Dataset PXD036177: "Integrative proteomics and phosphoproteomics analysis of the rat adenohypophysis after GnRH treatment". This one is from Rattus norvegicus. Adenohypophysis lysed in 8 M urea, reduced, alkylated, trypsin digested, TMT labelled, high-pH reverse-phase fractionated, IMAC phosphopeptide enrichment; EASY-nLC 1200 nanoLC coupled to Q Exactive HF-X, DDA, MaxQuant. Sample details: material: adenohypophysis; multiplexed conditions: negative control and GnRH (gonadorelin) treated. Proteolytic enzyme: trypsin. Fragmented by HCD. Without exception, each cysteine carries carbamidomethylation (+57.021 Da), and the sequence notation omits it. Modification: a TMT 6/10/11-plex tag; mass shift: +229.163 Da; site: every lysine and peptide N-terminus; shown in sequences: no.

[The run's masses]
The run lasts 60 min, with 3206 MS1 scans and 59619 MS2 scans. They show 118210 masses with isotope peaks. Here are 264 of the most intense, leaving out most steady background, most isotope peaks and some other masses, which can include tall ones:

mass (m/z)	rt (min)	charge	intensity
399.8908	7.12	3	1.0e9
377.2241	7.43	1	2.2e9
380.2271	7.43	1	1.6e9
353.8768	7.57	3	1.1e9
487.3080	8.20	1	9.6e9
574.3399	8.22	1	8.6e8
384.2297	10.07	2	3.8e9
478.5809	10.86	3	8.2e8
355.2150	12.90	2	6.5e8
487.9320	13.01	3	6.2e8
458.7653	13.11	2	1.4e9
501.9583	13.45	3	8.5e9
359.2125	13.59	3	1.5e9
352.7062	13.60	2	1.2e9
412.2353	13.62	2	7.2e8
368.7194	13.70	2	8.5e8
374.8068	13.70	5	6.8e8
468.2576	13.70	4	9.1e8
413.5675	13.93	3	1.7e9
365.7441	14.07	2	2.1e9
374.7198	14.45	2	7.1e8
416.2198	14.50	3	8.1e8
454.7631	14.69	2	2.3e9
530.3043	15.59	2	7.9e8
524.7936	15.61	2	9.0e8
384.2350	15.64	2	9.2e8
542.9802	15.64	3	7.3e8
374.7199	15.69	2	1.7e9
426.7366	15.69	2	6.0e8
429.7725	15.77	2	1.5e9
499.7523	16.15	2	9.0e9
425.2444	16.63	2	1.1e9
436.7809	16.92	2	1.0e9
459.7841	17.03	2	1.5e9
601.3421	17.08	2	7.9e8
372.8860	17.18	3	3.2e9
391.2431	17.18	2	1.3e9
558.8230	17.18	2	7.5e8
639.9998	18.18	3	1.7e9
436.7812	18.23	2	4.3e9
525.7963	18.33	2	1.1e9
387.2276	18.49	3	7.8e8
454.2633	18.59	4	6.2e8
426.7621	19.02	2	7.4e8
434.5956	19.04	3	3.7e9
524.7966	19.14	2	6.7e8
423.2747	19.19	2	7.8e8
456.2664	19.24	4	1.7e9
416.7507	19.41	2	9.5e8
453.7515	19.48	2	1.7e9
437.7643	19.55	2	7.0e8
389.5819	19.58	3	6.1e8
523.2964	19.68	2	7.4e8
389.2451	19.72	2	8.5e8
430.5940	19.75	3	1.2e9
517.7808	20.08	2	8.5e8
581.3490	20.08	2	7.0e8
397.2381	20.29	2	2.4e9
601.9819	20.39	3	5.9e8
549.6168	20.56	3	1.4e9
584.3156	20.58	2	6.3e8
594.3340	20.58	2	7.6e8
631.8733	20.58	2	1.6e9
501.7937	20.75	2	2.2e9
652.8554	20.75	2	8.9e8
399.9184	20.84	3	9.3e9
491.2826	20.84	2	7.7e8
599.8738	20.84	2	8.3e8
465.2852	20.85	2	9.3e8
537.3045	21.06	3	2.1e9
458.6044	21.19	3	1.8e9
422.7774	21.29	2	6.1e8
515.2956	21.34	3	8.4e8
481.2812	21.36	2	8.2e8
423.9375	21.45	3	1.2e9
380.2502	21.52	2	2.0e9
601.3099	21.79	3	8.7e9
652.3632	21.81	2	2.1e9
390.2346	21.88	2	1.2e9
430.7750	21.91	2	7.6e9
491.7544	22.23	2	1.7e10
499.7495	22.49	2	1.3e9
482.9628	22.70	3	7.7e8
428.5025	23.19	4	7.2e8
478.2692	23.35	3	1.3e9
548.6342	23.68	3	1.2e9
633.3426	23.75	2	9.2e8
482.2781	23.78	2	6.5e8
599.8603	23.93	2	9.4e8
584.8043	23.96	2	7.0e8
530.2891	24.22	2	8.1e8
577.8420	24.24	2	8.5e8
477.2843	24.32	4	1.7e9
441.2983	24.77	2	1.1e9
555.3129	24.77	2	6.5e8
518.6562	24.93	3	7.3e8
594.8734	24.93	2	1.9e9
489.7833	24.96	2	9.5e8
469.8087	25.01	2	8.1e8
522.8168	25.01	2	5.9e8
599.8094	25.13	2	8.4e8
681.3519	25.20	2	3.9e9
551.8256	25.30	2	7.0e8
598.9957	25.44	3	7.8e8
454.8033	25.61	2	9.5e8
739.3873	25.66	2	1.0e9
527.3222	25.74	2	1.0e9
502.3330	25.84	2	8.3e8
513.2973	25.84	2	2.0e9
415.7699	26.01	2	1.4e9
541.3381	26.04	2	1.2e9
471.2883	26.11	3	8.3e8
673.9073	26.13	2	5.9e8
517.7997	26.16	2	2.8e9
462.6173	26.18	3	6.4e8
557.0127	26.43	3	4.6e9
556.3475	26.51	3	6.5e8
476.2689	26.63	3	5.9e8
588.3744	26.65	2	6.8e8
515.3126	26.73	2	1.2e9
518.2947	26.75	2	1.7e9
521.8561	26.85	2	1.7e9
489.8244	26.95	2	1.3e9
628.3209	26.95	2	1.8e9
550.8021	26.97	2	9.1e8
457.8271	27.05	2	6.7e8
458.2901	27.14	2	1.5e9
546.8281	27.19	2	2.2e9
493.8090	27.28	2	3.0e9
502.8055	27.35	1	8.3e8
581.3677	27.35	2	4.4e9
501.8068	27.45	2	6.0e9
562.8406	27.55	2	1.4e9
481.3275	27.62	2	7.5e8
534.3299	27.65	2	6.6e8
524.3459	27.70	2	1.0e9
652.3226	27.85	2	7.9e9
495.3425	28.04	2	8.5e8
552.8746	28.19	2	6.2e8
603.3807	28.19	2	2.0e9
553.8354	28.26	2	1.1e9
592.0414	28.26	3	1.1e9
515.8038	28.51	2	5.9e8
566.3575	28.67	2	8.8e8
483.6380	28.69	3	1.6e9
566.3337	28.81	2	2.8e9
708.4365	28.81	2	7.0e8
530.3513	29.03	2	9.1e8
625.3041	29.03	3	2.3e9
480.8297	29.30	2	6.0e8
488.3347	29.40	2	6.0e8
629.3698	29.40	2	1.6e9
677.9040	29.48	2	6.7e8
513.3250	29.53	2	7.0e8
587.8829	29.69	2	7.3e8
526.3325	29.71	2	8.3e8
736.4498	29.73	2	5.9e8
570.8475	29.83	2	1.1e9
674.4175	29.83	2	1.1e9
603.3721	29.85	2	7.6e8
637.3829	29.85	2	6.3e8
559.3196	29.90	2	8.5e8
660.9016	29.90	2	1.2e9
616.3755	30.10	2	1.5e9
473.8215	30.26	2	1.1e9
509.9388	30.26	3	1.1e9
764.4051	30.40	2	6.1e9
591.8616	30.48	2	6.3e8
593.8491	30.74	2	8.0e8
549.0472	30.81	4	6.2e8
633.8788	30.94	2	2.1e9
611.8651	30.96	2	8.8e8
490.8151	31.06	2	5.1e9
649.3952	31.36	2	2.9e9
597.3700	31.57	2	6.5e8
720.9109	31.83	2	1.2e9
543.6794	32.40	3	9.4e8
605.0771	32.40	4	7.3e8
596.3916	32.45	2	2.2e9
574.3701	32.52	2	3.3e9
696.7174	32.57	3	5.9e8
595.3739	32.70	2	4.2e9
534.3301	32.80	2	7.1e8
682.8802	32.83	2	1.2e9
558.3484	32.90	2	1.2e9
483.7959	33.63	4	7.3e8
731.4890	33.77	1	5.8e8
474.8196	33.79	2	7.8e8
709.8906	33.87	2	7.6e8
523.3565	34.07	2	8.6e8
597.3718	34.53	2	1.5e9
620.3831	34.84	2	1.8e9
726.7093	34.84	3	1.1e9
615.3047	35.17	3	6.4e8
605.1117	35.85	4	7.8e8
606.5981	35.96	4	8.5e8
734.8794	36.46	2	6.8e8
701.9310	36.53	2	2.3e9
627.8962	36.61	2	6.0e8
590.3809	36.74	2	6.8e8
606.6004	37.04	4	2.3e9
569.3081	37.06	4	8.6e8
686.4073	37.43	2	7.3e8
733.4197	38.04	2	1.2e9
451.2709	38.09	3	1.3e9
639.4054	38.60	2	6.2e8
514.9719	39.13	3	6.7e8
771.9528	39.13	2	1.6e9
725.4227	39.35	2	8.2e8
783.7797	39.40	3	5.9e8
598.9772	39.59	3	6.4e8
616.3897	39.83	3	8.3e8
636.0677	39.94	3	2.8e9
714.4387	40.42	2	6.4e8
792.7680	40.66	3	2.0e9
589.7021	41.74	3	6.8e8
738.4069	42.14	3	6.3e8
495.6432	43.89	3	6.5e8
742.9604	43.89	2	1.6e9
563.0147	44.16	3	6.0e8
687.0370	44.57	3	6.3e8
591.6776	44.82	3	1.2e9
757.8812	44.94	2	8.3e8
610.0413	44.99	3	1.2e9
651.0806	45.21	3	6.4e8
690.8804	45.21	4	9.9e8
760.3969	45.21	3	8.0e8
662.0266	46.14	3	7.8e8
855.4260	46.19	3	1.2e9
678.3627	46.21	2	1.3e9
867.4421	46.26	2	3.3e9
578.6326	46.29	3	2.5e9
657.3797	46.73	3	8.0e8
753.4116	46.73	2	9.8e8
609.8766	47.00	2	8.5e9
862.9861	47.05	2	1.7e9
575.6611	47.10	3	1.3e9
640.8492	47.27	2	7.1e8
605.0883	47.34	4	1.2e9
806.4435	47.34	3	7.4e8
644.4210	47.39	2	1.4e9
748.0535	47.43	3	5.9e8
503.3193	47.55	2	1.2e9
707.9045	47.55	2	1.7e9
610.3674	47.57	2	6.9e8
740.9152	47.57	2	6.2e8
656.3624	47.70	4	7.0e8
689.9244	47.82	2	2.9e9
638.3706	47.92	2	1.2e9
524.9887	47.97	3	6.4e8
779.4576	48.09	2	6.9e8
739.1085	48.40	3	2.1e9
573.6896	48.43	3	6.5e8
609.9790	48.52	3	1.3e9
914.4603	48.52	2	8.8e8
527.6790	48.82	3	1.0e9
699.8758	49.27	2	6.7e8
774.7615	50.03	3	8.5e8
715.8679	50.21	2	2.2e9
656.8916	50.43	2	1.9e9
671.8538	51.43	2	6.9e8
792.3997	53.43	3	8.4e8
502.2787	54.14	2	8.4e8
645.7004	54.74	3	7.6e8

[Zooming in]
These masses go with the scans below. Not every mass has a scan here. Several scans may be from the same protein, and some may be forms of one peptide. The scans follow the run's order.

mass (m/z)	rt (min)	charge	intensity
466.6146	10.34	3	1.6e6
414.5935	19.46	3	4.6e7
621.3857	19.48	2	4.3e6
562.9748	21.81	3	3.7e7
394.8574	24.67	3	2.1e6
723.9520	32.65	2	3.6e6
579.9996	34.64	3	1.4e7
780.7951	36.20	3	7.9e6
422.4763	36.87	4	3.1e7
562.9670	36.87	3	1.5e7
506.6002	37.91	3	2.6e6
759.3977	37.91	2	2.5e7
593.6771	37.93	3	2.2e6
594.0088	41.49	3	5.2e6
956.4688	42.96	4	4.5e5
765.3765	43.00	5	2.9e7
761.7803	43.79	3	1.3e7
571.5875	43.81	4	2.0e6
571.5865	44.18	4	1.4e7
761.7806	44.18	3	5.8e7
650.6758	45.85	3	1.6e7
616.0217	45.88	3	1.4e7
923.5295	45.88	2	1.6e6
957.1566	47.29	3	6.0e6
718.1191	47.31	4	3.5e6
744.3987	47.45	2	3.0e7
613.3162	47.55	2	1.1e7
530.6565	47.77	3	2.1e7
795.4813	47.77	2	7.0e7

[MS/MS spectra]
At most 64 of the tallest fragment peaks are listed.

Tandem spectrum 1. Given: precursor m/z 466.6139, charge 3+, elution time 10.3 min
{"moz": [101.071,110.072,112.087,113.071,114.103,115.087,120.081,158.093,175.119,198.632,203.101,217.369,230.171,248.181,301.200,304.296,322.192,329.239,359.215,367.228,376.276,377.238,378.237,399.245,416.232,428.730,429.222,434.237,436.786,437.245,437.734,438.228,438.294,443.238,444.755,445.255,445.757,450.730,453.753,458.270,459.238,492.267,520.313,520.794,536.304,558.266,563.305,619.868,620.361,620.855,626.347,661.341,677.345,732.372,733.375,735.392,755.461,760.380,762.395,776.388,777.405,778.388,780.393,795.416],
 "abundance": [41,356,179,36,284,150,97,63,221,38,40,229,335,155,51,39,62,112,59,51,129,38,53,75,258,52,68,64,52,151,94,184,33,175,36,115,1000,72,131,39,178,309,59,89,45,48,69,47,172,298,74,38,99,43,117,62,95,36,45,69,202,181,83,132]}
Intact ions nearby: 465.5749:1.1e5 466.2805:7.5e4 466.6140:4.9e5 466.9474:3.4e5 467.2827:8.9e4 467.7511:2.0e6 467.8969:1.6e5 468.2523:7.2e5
Call: EQRPGPQK
Certainty: 30%
From: RAP1 GTPase activating protein 2 (Rap1gap2, A0A8I6AMZ1), if the peptide is right
Labelled peaks:
ion	m/z
immonium Q	101.071
immonium R-NH3	112.087
whole tag	230.171
y3^2+	301.200
b3^2+	322.192
b1	359.215
y1	376.276
y5^2+	378.237
y7^2+	520.313
b3-NH3	626.347
y5	755.461

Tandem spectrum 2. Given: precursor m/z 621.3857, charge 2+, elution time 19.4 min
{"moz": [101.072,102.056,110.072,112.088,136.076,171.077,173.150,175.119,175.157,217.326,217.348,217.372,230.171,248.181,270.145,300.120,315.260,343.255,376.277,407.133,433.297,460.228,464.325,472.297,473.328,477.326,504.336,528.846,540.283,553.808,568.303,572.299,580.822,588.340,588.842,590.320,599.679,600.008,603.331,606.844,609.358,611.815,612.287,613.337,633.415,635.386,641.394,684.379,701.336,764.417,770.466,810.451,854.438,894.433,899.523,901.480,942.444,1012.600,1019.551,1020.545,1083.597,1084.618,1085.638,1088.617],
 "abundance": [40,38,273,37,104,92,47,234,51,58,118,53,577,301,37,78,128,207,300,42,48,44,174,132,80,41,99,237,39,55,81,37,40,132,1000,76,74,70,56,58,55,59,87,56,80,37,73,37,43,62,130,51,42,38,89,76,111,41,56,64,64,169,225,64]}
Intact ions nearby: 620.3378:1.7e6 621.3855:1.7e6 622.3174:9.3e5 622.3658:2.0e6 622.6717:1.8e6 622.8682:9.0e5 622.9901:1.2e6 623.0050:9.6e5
Call: IEHGSIK
Certainty: 95%
From: Complement factor H (Cfh, Q91YB6)
Labelled peaks:
ion	m/z
immonium E	102.056
immonium H	110.072
whole tag	230.171
a1	315.260
b1	343.255
y1	376.277
b2	472.297
b3	609.358
y4	633.415
y5	770.466
y6	899.523

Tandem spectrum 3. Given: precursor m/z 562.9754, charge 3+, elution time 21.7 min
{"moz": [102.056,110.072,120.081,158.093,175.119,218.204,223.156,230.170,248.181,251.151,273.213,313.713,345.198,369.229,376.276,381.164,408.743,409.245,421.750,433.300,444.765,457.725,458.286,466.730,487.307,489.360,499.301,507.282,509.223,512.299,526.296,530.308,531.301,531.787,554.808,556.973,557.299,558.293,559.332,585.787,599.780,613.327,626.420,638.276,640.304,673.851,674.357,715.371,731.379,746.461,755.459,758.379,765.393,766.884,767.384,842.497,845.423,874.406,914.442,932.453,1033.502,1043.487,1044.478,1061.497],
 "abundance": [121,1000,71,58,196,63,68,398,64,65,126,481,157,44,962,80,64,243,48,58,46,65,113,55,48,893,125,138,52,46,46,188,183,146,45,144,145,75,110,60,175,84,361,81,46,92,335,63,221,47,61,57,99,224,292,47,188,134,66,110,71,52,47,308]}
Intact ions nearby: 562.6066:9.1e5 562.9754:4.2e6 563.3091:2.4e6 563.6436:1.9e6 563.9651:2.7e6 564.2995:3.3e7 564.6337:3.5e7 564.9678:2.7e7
Call: DITDGNSEHLK
Certainty: 99%
From: Lman2 protein (Lman2, B0BNG3)
Labelled peaks:
ion	m/z
immonium E	102.056
immonium H	110.072
internal-HL-CO	223.156
whole tag	230.170
internal-HL	251.151
y3^2+	313.713
b1	345.198
y4-H2O^2+	369.229
y1	376.276
y5^2+	421.750
b2	458.286
y2	489.360
y7^2+	507.282
precursor-H2O^3+	556.973
precursor-NH3^3+	557.299
b3	559.332
b9^2+	599.780
y3	626.420
b4	674.357
b5	731.379
y4	755.459
y5	842.497
b6	845.423
b7-H2O	914.442
b7	932.453
a8	1033.502
b8-H2O	1043.487
b8-NH3	1044.478
b8	1061.497

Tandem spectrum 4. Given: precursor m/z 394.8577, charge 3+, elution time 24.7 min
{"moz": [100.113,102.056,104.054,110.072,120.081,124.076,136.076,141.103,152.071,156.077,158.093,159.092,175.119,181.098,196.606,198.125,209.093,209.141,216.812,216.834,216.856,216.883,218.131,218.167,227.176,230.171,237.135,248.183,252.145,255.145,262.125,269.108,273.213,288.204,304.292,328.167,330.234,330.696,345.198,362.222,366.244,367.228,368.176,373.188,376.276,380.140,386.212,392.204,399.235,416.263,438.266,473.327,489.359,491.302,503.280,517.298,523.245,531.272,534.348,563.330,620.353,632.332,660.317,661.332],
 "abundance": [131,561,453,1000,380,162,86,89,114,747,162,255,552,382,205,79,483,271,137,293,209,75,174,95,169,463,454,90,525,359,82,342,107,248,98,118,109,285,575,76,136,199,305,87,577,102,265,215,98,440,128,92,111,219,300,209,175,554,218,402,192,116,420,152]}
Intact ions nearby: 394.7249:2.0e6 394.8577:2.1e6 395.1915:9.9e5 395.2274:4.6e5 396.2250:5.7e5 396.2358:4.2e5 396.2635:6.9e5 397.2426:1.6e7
Call: DWEMHVH
Certainty: 98%
From: Lman2 protein (Lman2, B0BNG3)
Labelled peaks:
ion	m/z
immonium E	102.056
immonium M	104.054
immonium H	110.072
y1	156.077
immonium W	159.092
y3^2+	196.606
whole tag	230.171
y2-H2O	237.135
y2	255.145
y4^2+	262.125
b1	345.198
internal-MHV	368.176
y3	392.204
a2	503.280
y4	523.245
b2	531.272
a3	632.332
b3	660.317

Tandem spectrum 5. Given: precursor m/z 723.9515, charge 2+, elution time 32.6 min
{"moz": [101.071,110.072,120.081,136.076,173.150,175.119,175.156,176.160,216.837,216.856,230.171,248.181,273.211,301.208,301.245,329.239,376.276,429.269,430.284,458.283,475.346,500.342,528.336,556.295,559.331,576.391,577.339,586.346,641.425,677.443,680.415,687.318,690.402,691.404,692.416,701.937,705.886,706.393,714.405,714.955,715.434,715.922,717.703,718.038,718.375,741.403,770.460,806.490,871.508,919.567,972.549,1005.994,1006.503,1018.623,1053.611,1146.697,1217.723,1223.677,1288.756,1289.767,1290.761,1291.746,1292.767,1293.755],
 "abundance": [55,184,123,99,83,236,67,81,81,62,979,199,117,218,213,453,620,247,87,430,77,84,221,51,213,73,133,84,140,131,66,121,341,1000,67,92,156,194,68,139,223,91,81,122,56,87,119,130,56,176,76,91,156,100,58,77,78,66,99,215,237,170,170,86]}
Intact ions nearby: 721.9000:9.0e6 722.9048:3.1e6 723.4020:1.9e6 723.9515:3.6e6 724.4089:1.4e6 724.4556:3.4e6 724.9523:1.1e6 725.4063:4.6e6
Call: AQVIETTVK
Certainty: 99%
From: Complement factor H (Cfh, Q91YB6)
Labelled peaks:
ion	m/z
immonium Q	101.071
whole tag	230.171
a1	273.211
b1	301.208
y1	376.276
b2	429.269
y2	475.346
a3	500.342
b3	528.336
y3	576.391
b4	641.425
y4	677.443
precursor-H2O^2+	714.955
precursor-NH3^2+	715.434
b5	770.460
y5	806.490
b6	871.508
y6	919.567
b7	972.549
y7	1018.623
b8-H2O	1053.611
y8	1146.697

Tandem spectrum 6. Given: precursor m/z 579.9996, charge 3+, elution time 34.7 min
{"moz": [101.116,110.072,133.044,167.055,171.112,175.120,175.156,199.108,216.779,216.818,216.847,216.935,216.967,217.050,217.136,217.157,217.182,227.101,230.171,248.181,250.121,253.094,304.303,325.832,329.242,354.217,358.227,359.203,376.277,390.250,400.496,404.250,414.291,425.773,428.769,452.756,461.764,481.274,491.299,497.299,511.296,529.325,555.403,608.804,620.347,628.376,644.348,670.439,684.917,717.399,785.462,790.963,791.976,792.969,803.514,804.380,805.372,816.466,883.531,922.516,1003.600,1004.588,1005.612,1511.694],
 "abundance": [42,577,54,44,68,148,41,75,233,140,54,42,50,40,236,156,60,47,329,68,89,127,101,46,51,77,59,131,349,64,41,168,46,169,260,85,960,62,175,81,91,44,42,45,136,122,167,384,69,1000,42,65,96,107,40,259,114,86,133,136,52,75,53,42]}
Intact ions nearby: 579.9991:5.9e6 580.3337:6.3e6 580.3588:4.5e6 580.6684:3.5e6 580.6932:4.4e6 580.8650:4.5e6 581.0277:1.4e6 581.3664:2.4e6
Call: VLLDHDVPEDK
Certainty: 99%
From: Uridine-cytidine kinase (Uckl1, A0A8I6GA89)
Labelled peaks:
ion	m/z
immonium H	110.072
internal-PE-CO	199.108
internal-PE	227.101
whole tag	230.171
internal-DH	253.094
b1	329.242
y4^2+	359.203
y1	376.277
b5^2+	404.250
b6-H2O^2+	452.756
b6^2+	461.764
y2	491.299
b7^2+	511.296
b3	555.403
y3	620.347
b4	670.439
y4	717.399
y5	816.466
b6	922.516

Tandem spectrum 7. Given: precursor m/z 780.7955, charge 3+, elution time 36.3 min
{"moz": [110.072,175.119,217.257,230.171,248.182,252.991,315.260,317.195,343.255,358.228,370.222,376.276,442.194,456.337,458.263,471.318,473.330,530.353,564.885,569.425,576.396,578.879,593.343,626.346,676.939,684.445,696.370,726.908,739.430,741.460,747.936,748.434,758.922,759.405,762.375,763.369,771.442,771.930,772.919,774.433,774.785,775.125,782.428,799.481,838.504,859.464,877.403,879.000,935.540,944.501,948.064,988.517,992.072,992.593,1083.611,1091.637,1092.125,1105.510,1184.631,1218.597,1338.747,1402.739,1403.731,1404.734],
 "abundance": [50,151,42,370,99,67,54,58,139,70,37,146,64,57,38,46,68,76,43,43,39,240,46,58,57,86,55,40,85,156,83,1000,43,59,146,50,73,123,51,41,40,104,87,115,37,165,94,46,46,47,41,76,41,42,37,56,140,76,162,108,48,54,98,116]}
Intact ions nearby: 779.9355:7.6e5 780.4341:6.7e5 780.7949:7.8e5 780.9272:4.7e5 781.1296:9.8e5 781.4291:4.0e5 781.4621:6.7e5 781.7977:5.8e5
Call: QLLSQKPVEPSASAIASR
Certainty: 99%
From: Transcriptional regulating factor 1 (Trerf1, A0A0G2K2H9)
Labelled peaks:
ion	m/z
y1	175.119
whole tag	230.171
b1	358.228
b2	471.318
b6^2+	578.879
b8^2+	676.939
b9^2+	741.460
y13^2+	771.442
precursor-H2O^3+	774.785
precursor-NH3^3+	775.125
b5	799.481
y9	859.464
y15^2+	879.000
y16^2+	935.540
b14^2+	948.064
y10	988.517
y17^2+	992.072
b17^2+	1083.611
y12	1184.631
Probably co-isolated: ILLDDTQSEAAR (2+), giving y3 317.195, b2 456.337, b3 569.425, y7 762.375, y8 877.403, y10 1105.510, y11 1218.597

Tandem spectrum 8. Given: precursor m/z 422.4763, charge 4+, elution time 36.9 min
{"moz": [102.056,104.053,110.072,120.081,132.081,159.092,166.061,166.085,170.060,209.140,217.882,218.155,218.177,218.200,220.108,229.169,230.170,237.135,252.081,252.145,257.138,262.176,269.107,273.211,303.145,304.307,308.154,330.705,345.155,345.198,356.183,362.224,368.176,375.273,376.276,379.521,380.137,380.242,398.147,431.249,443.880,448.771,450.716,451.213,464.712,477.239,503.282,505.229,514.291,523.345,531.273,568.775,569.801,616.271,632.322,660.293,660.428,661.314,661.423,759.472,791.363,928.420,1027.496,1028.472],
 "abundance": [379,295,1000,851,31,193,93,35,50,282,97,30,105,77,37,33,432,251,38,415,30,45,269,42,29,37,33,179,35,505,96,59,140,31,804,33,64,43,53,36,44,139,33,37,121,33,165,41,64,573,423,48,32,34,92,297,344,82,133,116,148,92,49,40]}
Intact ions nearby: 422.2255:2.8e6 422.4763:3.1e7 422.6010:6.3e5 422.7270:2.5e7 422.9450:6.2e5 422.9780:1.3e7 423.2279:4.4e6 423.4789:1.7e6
Compared with scan 4, the neutral mass is about 504.32 Da heavier. The peaks in common include scan 4's b1 and b2. Shifted by that mass, divided by the ion's charge: that scan's y2 to 759.472 (y4 here), y3^2+ to 448.771 (y5^2+ here), y4^2+ to 514.291 (y6^2+ here).
Call: DWEMHVHFK
Certainty: 99%
From: Lman2 protein (Lman2, B0BNG3)
Labelled peaks:
ion	m/z
immonium E	102.056
immonium M	104.053
immonium H	110.072
immonium F	120.081
immonium W	159.092
internal-HV-CO	209.140
whole tag	230.170
internal-HV	237.135
y2^2+	262.176
internal-MH	269.107
y3^2+	330.705
b1	345.198
internal-MHV	368.176
y1	376.276
internal-EMH-H2O	380.137
y4^2+	380.242
internal-EMH	398.147
y5^2+	448.771
b5^2+	464.712
a2	503.282
y6^2+	514.291
y2	523.345
b2	531.273
y7-H2O^2+	569.801
a3	632.322
y4	759.472
b4	791.363
b5	928.420
b6	1027.496

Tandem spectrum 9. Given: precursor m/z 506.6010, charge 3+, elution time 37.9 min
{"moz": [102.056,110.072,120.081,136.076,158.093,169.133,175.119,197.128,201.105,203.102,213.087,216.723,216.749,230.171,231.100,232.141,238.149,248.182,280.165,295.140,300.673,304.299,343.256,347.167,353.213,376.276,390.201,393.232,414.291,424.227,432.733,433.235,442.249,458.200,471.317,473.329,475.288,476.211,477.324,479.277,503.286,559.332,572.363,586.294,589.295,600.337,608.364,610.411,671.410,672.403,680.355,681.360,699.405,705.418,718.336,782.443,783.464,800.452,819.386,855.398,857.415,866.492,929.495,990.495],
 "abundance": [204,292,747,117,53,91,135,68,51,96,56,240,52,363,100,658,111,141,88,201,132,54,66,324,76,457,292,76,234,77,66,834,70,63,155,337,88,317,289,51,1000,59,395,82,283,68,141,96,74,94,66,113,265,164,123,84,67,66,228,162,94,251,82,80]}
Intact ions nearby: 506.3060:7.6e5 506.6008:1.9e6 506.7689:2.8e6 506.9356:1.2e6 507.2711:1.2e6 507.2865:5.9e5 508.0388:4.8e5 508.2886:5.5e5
Call: CLPVTELEN(+0.98)GR
Certainty: 99%
From: Complement factor H (Cfh, Q91YB6)
Labelled peaks:
ion	m/z
immonium E	102.056
y1-NH3	158.093
y1	175.119
whole tag	230.171
y2	232.141
y3	347.167
b1	390.201
y4-H2O	458.200
a2	475.288
y4	476.211
b2	503.286
y5	589.295
b3	600.337
a4	671.410
b4	699.405
y6	718.336
b5-H2O	782.443
b5	800.452
y7	819.386
b6	929.495

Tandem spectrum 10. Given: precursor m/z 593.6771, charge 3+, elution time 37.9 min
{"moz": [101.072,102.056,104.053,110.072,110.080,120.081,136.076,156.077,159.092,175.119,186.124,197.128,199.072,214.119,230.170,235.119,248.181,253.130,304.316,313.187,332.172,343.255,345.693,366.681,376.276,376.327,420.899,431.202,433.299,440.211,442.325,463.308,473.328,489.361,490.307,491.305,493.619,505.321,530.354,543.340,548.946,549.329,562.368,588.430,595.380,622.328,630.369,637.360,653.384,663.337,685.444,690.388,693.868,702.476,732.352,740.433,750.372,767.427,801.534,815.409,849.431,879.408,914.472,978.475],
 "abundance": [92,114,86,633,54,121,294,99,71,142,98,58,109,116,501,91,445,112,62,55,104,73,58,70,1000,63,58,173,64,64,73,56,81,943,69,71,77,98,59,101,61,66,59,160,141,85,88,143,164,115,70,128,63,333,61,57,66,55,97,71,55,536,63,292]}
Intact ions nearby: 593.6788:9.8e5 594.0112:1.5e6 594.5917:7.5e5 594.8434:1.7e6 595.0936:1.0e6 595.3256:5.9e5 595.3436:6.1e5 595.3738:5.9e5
Call: TM(+15.99)QGSEVVNVLK
Certainty: 99%
From: Programmed cell death 6-interacting protein (Pdcd6ip, Q9QZA2)
Labelled peaks:
ion	m/z
immonium Q	101.072
immonium E	102.056
immonium M	104.053
whole tag	230.170
internal-VVN	313.187
y1	376.276
y2	489.361
y3	588.430
b4	663.337
y4-NH3	685.444
y4	702.476
b5-H2O	732.352
b5	750.372
y5	801.534
b6-CH4SO	815.409
b6	879.408
b7	978.475

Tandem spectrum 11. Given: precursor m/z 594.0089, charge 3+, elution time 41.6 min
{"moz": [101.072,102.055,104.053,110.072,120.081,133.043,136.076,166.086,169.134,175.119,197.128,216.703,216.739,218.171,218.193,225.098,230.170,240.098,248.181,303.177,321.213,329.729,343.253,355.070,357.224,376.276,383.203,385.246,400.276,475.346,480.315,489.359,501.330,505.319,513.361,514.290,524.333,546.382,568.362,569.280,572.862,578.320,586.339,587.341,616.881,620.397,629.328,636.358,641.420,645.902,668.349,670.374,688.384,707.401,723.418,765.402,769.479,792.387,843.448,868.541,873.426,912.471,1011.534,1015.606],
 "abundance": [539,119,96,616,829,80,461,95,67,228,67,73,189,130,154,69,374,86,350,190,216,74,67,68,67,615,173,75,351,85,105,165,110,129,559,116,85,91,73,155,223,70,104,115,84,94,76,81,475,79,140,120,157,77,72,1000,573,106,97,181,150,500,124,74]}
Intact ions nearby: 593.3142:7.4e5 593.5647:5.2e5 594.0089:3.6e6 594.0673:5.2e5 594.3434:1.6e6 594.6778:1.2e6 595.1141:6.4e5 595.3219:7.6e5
Call: GIIQQVFPVHEQR
Certainty: 99%
From: Anoctamin (Ano8, A0A8I6GCQ3)
Labelled peaks:
ion	m/z
immonium Q	101.072
immonium E	102.055
immonium H	110.072
immonium F	120.081
internal-PV-CO	169.134
y1	175.119
internal-PV	197.128
whole tag	230.170
y2	303.177
y6^2+	383.203
b2	400.276
b3	513.361
y4	569.280
b4	641.420
y5	668.349
y6	765.402
b5	769.479
b6	868.541
y7	912.471
y8	1011.534
b7	1015.606

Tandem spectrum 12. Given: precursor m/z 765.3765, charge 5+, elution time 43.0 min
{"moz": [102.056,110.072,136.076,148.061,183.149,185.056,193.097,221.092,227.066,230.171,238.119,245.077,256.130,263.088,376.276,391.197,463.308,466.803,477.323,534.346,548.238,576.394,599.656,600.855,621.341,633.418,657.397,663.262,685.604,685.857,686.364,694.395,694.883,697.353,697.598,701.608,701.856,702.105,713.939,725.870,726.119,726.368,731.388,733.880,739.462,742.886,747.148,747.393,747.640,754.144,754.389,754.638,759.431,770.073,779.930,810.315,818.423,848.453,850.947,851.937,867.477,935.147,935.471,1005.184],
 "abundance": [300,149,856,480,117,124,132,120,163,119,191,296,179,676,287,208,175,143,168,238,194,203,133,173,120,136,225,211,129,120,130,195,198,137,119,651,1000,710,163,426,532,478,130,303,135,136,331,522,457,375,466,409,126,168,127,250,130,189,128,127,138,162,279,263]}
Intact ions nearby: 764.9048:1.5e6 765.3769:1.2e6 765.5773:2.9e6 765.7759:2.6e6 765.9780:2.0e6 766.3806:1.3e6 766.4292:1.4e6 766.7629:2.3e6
Call: TKPFPWGDGNHTLFHNPHM(+15.99)NPLPTGYEDE
Certainty: 90%
From: Cytochrome c oxidase subunit 6A1, mitochondrial (Cox6a1, P10818)
Labelled peaks:
ion	m/z
immonium E	102.056
immonium H	110.072
immonium Y	136.076
y1	148.061
whole tag	230.171
internal-PTG-H2O	238.119
y2-H2O	245.077
internal-PTG	256.130
y2	263.088
b4^2+	466.803
internal-PTGYE	548.238
b12^3+	599.656
internal-PTGYED	663.262
b8^2+	694.395
b16^3+	770.073
b10^2+	779.930
y7	810.315
b11^2+	848.453
b22^3+	1005.184

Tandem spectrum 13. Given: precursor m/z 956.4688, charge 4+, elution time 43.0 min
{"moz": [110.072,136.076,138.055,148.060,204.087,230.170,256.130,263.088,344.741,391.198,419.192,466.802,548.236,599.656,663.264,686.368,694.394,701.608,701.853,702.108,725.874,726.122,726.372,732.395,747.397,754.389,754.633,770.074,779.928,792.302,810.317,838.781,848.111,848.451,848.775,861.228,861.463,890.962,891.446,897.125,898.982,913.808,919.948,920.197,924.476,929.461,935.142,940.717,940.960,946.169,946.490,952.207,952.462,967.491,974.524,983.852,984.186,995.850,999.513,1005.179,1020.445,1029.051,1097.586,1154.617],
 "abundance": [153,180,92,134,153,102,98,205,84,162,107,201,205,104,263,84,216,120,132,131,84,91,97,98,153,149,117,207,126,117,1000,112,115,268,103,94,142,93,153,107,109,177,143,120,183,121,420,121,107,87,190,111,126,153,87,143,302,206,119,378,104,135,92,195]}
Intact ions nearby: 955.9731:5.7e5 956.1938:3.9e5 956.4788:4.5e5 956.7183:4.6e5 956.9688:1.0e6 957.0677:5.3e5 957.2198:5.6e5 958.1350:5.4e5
The same neutral mass as scan 12, at another charge and at about the same time. The peaks in common include scan 12's b10^2+, b11^2+, b12^3+, b16^3+, b22^3+, y1, y2 and y7.
Call: TKPFPWGDGNHTLFHNPHM(+15.99)NPLPTGYEDE
Certainty: 99%
From: Cytochrome c oxidase subunit 6A1, mitochondrial (Cox6a1, P10818)
Labelled peaks:
ion	m/z
immonium H	110.072
immonium Y	136.076
y1	148.060
whole tag	230.170
internal-PTG	256.130
y2	263.088
b2^2+	344.741
internal-PTGY	419.192
b4^2+	466.802
internal-PTGYE	548.236
b12^3+	599.656
internal-PTGYED	663.264
b14^3+	686.368
b8^2+	694.394
b16^3+	770.074
b10^2+	779.928
y7-H2O	792.302
y7	810.317
b18^3+	848.111
b11^2+	848.451
b19^3+	897.125
b12^2+	898.982
b20^3+	935.142
precursor-NH3^4+	952.207
precursor-NH3^4+ isotope	952.462
b21^3+	967.491
b22^3+	1005.179
y9	1020.445
b14^2+	1029.051
b15^2+	1097.586
b16^2+	1154.617

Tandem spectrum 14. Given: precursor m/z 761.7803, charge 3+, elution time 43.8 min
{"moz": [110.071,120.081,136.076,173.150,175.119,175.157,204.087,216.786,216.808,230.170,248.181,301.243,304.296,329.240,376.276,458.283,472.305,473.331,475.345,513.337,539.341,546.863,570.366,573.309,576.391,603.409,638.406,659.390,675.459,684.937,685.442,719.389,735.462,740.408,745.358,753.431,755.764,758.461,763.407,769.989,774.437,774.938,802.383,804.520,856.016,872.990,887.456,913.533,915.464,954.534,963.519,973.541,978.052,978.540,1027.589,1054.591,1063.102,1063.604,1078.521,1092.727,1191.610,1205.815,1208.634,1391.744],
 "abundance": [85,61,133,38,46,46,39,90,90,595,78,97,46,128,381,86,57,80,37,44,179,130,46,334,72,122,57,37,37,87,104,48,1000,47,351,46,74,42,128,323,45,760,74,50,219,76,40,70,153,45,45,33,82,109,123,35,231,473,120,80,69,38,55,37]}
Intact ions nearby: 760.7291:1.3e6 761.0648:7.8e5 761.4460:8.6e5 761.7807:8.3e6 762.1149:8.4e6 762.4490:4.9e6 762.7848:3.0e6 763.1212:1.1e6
Call: VEN(+0.98)GDGIYLKPVYK
Certainty: 99%
From: Complement factor H (Cfh, Q91YB6)
Labelled peaks:
ion	m/z
immonium Y	136.076
whole tag	230.170
a1	301.243
b1	329.240
y1	376.276
b2	458.283
y2	539.341
y5^2+	546.863
b3	573.309
y6^2+	603.409
y3	638.406
y7^2+	684.937
y7^2+ isotope	685.442
y4	735.462
b5	745.358
y9^2+	769.989
b10^2+	774.938
b6	802.383
y11^2+	856.016
y12^2+	913.533
b7	915.464
b13^2+	954.534
y13^2+	978.052
b8	1078.521
y5	1092.727
b9	1191.610
y6	1205.815

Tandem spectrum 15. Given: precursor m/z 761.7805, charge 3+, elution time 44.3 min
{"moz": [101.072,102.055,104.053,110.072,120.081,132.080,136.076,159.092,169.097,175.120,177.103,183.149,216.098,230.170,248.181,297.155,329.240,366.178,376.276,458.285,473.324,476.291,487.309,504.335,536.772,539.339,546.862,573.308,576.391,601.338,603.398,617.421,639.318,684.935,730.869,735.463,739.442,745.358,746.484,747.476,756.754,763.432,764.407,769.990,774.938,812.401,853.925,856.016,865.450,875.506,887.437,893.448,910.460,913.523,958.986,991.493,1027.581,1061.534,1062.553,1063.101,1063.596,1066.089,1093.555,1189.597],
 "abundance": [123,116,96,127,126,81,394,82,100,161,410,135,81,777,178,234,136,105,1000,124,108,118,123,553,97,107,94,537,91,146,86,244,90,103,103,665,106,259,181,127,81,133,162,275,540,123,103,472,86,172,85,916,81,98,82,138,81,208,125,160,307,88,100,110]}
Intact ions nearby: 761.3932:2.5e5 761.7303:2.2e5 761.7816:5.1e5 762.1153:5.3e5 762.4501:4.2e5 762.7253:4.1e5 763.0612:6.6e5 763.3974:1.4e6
Same precursor as scan 14. Recurring here: that scan's y2, y4, y5^2+, y6^2+, y7^2+, y9^2+, y11^2+ and y12^2+.
Call: VEN(+0.98)GDGIYLKPVYK
Certainty: 99%
From: Complement factor H (Cfh, Q91YB6)
Labelled peaks:
ion	m/z
immonium E	102.055
immonium Y	136.076
whole tag	230.170
b1	329.240
y1	376.276
b2	458.285
y2	539.339
y5^2+	546.862
b3	573.308
y6^2+	603.398
y7^2+	684.935
y4	735.463
b5	745.358
y9^2+	769.990
b10^2+	774.938
y11^2+	856.016
y12^2+	913.523

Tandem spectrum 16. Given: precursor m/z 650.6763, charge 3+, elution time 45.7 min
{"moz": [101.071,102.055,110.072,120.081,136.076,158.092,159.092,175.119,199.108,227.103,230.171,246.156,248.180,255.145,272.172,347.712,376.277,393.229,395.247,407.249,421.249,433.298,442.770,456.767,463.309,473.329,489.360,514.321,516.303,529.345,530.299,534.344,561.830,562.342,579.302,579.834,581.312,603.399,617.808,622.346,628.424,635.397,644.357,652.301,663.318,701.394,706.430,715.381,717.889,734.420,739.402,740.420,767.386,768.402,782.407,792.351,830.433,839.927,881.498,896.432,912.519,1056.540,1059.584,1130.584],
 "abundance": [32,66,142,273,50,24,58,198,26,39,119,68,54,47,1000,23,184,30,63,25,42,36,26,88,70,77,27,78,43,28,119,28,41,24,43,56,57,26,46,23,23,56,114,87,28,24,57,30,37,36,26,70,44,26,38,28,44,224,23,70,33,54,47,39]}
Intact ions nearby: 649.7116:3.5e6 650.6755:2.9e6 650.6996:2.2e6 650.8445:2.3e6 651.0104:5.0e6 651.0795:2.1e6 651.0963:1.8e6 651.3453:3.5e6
Call: RGGPPFAFVEFEDPR
Certainty: 99%
From: Serine/arginine-rich splicing factor 1 (Srsf1, A0A8I6GMR8)
Labelled peaks:
ion	m/z
immonium E	102.055
immonium F	120.081
y1-NH3	158.092
y1	175.119
whole tag	230.171
y2-NH3	255.145
y2	272.172
b5^2+	347.712
b6^2+	421.249
b7^2+	456.767
b8^2+	530.299
b9^2+	579.834
b10^2+	644.357
y5	663.318
b11^2+	717.889
b12^2+	782.407
y6	792.351
b13^2+	839.927
b7	912.519
b8	1059.584
Probably co-isolated: YSTWEPEENILDAR (3+), giving y2 246.156, b3 581.312, y6 701.394, b4 767.386, y7 830.433, b5 896.432

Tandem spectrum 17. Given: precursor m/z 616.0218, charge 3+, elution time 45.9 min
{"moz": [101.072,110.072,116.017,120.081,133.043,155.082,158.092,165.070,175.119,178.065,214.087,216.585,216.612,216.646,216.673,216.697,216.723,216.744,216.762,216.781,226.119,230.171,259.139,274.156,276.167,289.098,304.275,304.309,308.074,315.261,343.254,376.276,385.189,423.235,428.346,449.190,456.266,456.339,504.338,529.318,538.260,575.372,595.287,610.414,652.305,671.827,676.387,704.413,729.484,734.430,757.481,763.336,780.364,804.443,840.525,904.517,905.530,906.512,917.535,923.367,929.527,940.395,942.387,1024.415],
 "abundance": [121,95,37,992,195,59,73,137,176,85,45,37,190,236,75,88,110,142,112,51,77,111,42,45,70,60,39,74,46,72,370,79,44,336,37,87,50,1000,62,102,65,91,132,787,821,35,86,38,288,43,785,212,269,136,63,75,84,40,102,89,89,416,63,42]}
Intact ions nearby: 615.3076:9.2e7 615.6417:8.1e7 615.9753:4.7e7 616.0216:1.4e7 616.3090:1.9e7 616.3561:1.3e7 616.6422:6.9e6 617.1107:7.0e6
Call: IDAFQLPQEAQK
Certainty: 99%
From: Utrophin (Utrn, G3V7L1)
Labelled peaks:
ion	m/z
immonium Q	101.072
immonium F	120.081
whole tag	230.171
a1	315.261
b1	343.254
y1	376.276
y6-H2O^2+	456.266
y2	504.338
b3	529.318
y3	575.372
b4	676.387
y4	704.413
b5	804.443
b6	917.535
y6	929.527
Probably co-isolated: IIPGFM(+15.99)CQGGDFTR (3+), giving y1 175.119, y2 276.167, y3 423.235, b2 456.339, y4 538.260, y5 595.287, b4 610.414, y6 652.305, b5 757.481, y7 780.364, b6 904.517, y8 940.395

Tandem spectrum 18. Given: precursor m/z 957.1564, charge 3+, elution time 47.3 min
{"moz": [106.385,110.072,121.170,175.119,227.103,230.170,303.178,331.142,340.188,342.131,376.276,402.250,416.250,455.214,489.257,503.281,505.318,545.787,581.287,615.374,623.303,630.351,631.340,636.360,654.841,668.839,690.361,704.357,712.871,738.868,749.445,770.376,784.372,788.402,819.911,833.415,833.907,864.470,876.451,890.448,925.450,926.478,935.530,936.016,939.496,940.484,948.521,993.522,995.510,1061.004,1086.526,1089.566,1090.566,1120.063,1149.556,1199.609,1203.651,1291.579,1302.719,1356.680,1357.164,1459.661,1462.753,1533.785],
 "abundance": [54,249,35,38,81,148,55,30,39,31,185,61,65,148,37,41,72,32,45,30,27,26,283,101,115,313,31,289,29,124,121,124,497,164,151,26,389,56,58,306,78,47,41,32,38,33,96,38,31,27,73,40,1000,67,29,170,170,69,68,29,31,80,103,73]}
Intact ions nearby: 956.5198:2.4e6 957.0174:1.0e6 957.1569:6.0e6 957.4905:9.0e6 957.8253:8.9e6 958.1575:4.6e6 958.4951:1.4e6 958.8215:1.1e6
Call: WSQPPTCLHACVIPEDIMEK
Certainty: 99%
From: Complement factor H (Cfh, Q91YB6)
Labelled peaks:
ion	m/z
immonium H	110.072
internal-PE	227.103
whole tag	230.170
internal-ACV	331.142
internal-IPE	340.188
internal-PED	342.131
y1	376.276
b1	416.250
internal-IPED	455.214
b2	503.281
y2	505.318
y7^2+	545.787
b3	631.340
y3	636.360
b9^2+	668.839
b10^2+	704.357
y4	749.445
b11^2+	784.372
b12^2+	833.907
y5	864.470
b13^2+	890.448
y6	993.522
b16^2+	1061.004
b7	1086.526
y7	1090.566
y17^2+	1120.063
b8	1199.609
y8	1203.651
y9	1302.719
y10	1462.753
y11	1533.785

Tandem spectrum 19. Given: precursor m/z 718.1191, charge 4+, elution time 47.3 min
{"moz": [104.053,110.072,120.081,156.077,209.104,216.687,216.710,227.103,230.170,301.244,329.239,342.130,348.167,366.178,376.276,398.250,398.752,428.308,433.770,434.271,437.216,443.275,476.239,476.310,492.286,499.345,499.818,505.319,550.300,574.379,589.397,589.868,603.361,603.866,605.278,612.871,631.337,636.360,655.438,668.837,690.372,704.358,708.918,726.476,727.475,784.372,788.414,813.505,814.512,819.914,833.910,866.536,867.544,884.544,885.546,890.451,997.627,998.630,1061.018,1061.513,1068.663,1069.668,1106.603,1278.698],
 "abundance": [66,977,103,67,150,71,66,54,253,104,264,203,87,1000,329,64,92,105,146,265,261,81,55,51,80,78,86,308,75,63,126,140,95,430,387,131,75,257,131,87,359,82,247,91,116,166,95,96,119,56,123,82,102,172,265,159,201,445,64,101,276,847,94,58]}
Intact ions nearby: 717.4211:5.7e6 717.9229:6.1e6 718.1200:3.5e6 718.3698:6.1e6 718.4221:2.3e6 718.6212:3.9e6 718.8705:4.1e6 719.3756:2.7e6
Same neutral mass as scan 18, at another charge and at about the same time. Shared peaks include that scan's b10^2+, b11^2+, b12^2+, b13^2+, b16^2+, y1, y2 and y3.
Call: WSQPPTCLHACVIPEDIMEK
Certainty: 99%
From: Complement factor H (Cfh, Q91YB6)
Labelled peaks:
ion	m/z
immonium M	104.053
immonium H	110.072
whole tag	230.170
internal-PED	342.130
y1	376.276
y2	505.319
b3	631.337
y3	636.360
b9^2+	668.837
b10^2+	704.358
b11^2+	784.372
b12^2+	833.910
b13^2+	890.451
b16^2+	1061.018
b16^2+ isotope	1061.513

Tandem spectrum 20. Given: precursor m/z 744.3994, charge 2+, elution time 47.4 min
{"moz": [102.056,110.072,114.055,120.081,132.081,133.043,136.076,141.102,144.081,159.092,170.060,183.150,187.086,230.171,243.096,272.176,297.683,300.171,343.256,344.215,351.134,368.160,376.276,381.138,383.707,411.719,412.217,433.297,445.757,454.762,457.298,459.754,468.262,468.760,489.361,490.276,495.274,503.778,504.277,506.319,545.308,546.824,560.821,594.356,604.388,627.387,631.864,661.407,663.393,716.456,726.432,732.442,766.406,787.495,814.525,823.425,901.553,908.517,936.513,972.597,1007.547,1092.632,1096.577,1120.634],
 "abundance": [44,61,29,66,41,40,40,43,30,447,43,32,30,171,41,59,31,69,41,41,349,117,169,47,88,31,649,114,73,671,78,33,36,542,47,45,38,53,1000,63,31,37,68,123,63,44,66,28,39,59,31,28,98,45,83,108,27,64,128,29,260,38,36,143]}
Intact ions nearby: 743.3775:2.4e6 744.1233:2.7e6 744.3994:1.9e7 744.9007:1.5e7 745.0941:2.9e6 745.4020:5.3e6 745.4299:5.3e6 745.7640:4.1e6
Call: NLHGDGIALWY
Certainty: 95%
From: Lman2 protein (Lman2, B0BNG3)
Labelled peaks:
ion	m/z
immonium H	110.072
immonium Y	136.076
immonium W	159.092
whole tag	230.171
internal-LW-CO	272.176
internal-LW	300.171
b1	344.215
y2	368.160
b5^2+	383.707
b6^2+	412.217
b2	457.298
b7-H2O^2+	459.754
b7^2+	468.760
b8-H2O^2+	495.274
b8^2+	504.277
b9^2+	560.821
b3	594.356
b5	766.406
b6	823.425
a7	908.517
b7	936.513
b8	1007.547
a9	1092.632
b9	1120.634

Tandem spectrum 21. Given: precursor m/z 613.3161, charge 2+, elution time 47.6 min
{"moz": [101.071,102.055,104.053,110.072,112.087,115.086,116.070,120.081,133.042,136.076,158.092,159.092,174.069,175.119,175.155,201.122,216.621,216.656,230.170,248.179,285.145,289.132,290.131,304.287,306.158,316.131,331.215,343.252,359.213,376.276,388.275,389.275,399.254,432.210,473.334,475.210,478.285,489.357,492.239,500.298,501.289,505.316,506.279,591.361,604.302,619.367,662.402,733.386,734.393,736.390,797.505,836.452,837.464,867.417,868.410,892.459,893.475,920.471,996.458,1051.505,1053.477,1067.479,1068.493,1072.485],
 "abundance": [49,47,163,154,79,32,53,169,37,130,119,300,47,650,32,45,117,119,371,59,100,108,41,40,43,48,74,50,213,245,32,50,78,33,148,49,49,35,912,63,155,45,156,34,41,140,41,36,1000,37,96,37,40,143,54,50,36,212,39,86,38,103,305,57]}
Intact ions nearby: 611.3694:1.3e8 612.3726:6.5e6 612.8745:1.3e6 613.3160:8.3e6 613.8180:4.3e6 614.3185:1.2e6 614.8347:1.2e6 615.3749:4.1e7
Call: EFIDWMR
Certainty: 98%
From: Utrophin (Utrn, G3V7L1)
Labelled peaks:
ion	m/z
immonium E	102.055
immonium M	104.053
immonium R-NH3	112.087
immonium F	120.081
y1-NH3	158.092
immonium W	159.092
y1	175.119
whole tag	230.170
y2-NH3	289.132
y2	306.158
a1	331.215
b1	359.213
y3-NH3	475.210
a2	478.285
y3	492.239
b2	506.279
b3	619.367
b4	734.393
y6	867.417
b5	920.471
b6	1051.505

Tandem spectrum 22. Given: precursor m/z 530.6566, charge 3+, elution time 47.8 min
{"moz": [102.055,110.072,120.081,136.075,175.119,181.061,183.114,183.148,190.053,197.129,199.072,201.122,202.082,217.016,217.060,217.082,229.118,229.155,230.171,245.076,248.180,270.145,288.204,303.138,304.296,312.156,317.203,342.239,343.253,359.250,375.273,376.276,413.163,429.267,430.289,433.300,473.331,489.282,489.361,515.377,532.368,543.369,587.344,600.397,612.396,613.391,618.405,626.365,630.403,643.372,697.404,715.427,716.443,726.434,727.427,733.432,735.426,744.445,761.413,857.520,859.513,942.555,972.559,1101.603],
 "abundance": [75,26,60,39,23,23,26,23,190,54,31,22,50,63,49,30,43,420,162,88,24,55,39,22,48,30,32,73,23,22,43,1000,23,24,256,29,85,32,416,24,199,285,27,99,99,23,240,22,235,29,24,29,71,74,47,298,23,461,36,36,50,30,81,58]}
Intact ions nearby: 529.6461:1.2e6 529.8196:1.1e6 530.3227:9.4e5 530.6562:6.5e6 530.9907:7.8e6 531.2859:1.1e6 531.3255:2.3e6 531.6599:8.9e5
Call: SLLSNLDEIK
Certainty: 99%
From: Programmed cell death 6-interacting protein (Pdcd6ip, Q9QZA2)
Labelled peaks:
ion	m/z
immonium E	102.055
internal-LS-H2O	183.114
internal-LS	201.122
internal-SN	202.082
internal-DE-CO	217.082
internal-LD	229.118
whole tag	230.171
internal-DE	245.076
b1	317.203
y1-NH3	359.250
y1	376.276
b2	430.289
y2	489.361
a3	515.377
b3	543.369
y3-H2O	600.397
b4-H2O	612.396
y3	618.405
b4	630.403
y4-H2O	715.427
b5-H2O	726.434
b5-NH3	727.427
y4	733.432
b5	744.445
y6-H2O	942.555
b7	972.559
b8	1101.603

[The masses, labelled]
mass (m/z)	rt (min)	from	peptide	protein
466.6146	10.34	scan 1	EQRPGPQK (only a guess)	Rap1gap2, if the peptide is right
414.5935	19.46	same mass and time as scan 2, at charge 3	IEHGSIK	Cfh
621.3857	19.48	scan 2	IEHGSIK	Cfh
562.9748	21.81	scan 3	DITDGNSEHLK	Lman2
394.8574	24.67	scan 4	DWEMHVH	Lman2
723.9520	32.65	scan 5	AQVIETTVK	Cfh
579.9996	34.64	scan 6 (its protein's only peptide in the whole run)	VLLDHDVPEDK	Uckl1 (rests on one peptide)
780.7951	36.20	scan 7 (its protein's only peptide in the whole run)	QLLSQKPVEPSASAIASR	Trerf1 (rests on one peptide)
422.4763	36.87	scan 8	DWEMHVHFK	Lman2
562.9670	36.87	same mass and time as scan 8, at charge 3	DWEMHVHFK	Lman2
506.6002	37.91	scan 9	CLPVTELEN(+0.98)GR	Cfh
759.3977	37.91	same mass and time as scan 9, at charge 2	CLPVTELEN(+0.98)GR	Cfh
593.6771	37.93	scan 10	TM(+15.99)QGSEVVNVLK	Pdcd6ip
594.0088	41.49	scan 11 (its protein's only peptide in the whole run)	GIIQQVFPVHEQR	Ano8 (rests on one peptide)
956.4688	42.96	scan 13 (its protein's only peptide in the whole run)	TKPFPWGDGNHTLFHNPHM(+15.99)NPLPTGYEDE	Cox6a1 (rests on one peptide)
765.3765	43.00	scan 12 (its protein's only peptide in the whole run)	TKPFPWGDGNHTLFHNPHM(+15.99)NPLPTGYEDE	Cox6a1 (rests on one peptide)
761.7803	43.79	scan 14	VEN(+0.98)GDGIYLKPVYK	Cfh
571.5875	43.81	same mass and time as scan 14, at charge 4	VEN(+0.98)GDGIYLKPVYK	Cfh
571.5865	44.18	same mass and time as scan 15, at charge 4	VEN(+0.98)GDGIYLKPVYK	Cfh
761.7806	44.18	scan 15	VEN(+0.98)GDGIYLKPVYK	Cfh
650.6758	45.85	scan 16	RGGPPFAFVEFEDPR	Srsf1
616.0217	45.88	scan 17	IDAFQLPQEAQK	Utrn
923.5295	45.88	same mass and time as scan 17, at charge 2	IDAFQLPQEAQK	Utrn
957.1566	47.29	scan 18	WSQPPTCLHACVIPEDIMEK	Cfh
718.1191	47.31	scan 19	WSQPPTCLHACVIPEDIMEK	Cfh
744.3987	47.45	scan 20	NLHGDGIALWY	Lman2
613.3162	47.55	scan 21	EFIDWMR	Utrn
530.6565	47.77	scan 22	SLLSNLDEIK	Pdcd6ip
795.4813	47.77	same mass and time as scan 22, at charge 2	SLLSNLDEIK	Pdcd6ip

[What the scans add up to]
- Scans 2, 5, 9, 14, 15, 18 and 19: 5 peptides of Complement factor H (Cfh, Q91YB6). These scans cover residues 146-156, 215-228, 819-827, 875-881 and 1164-1183 of its 1236 residues.
- Scans 3, 4, 8 and 20: 4 peptides of Lman2 protein (Lman2, B0BNG3). These scans cover residues 47-57, 113-121 and 129-139 of its 358 residues.
- Scans 10 and 22: 2 peptides of Programmed cell death 6-interacting protein (Pdcd6ip, Q9QZA2). These scans cover residues 547-568 of its 873 residues.
- Scans 17 and 21: 2 peptides of Utrophin (Utrn, G3V7L1). These scans cover residues 1368-1379 and 3024-3030 of its 3419 residues.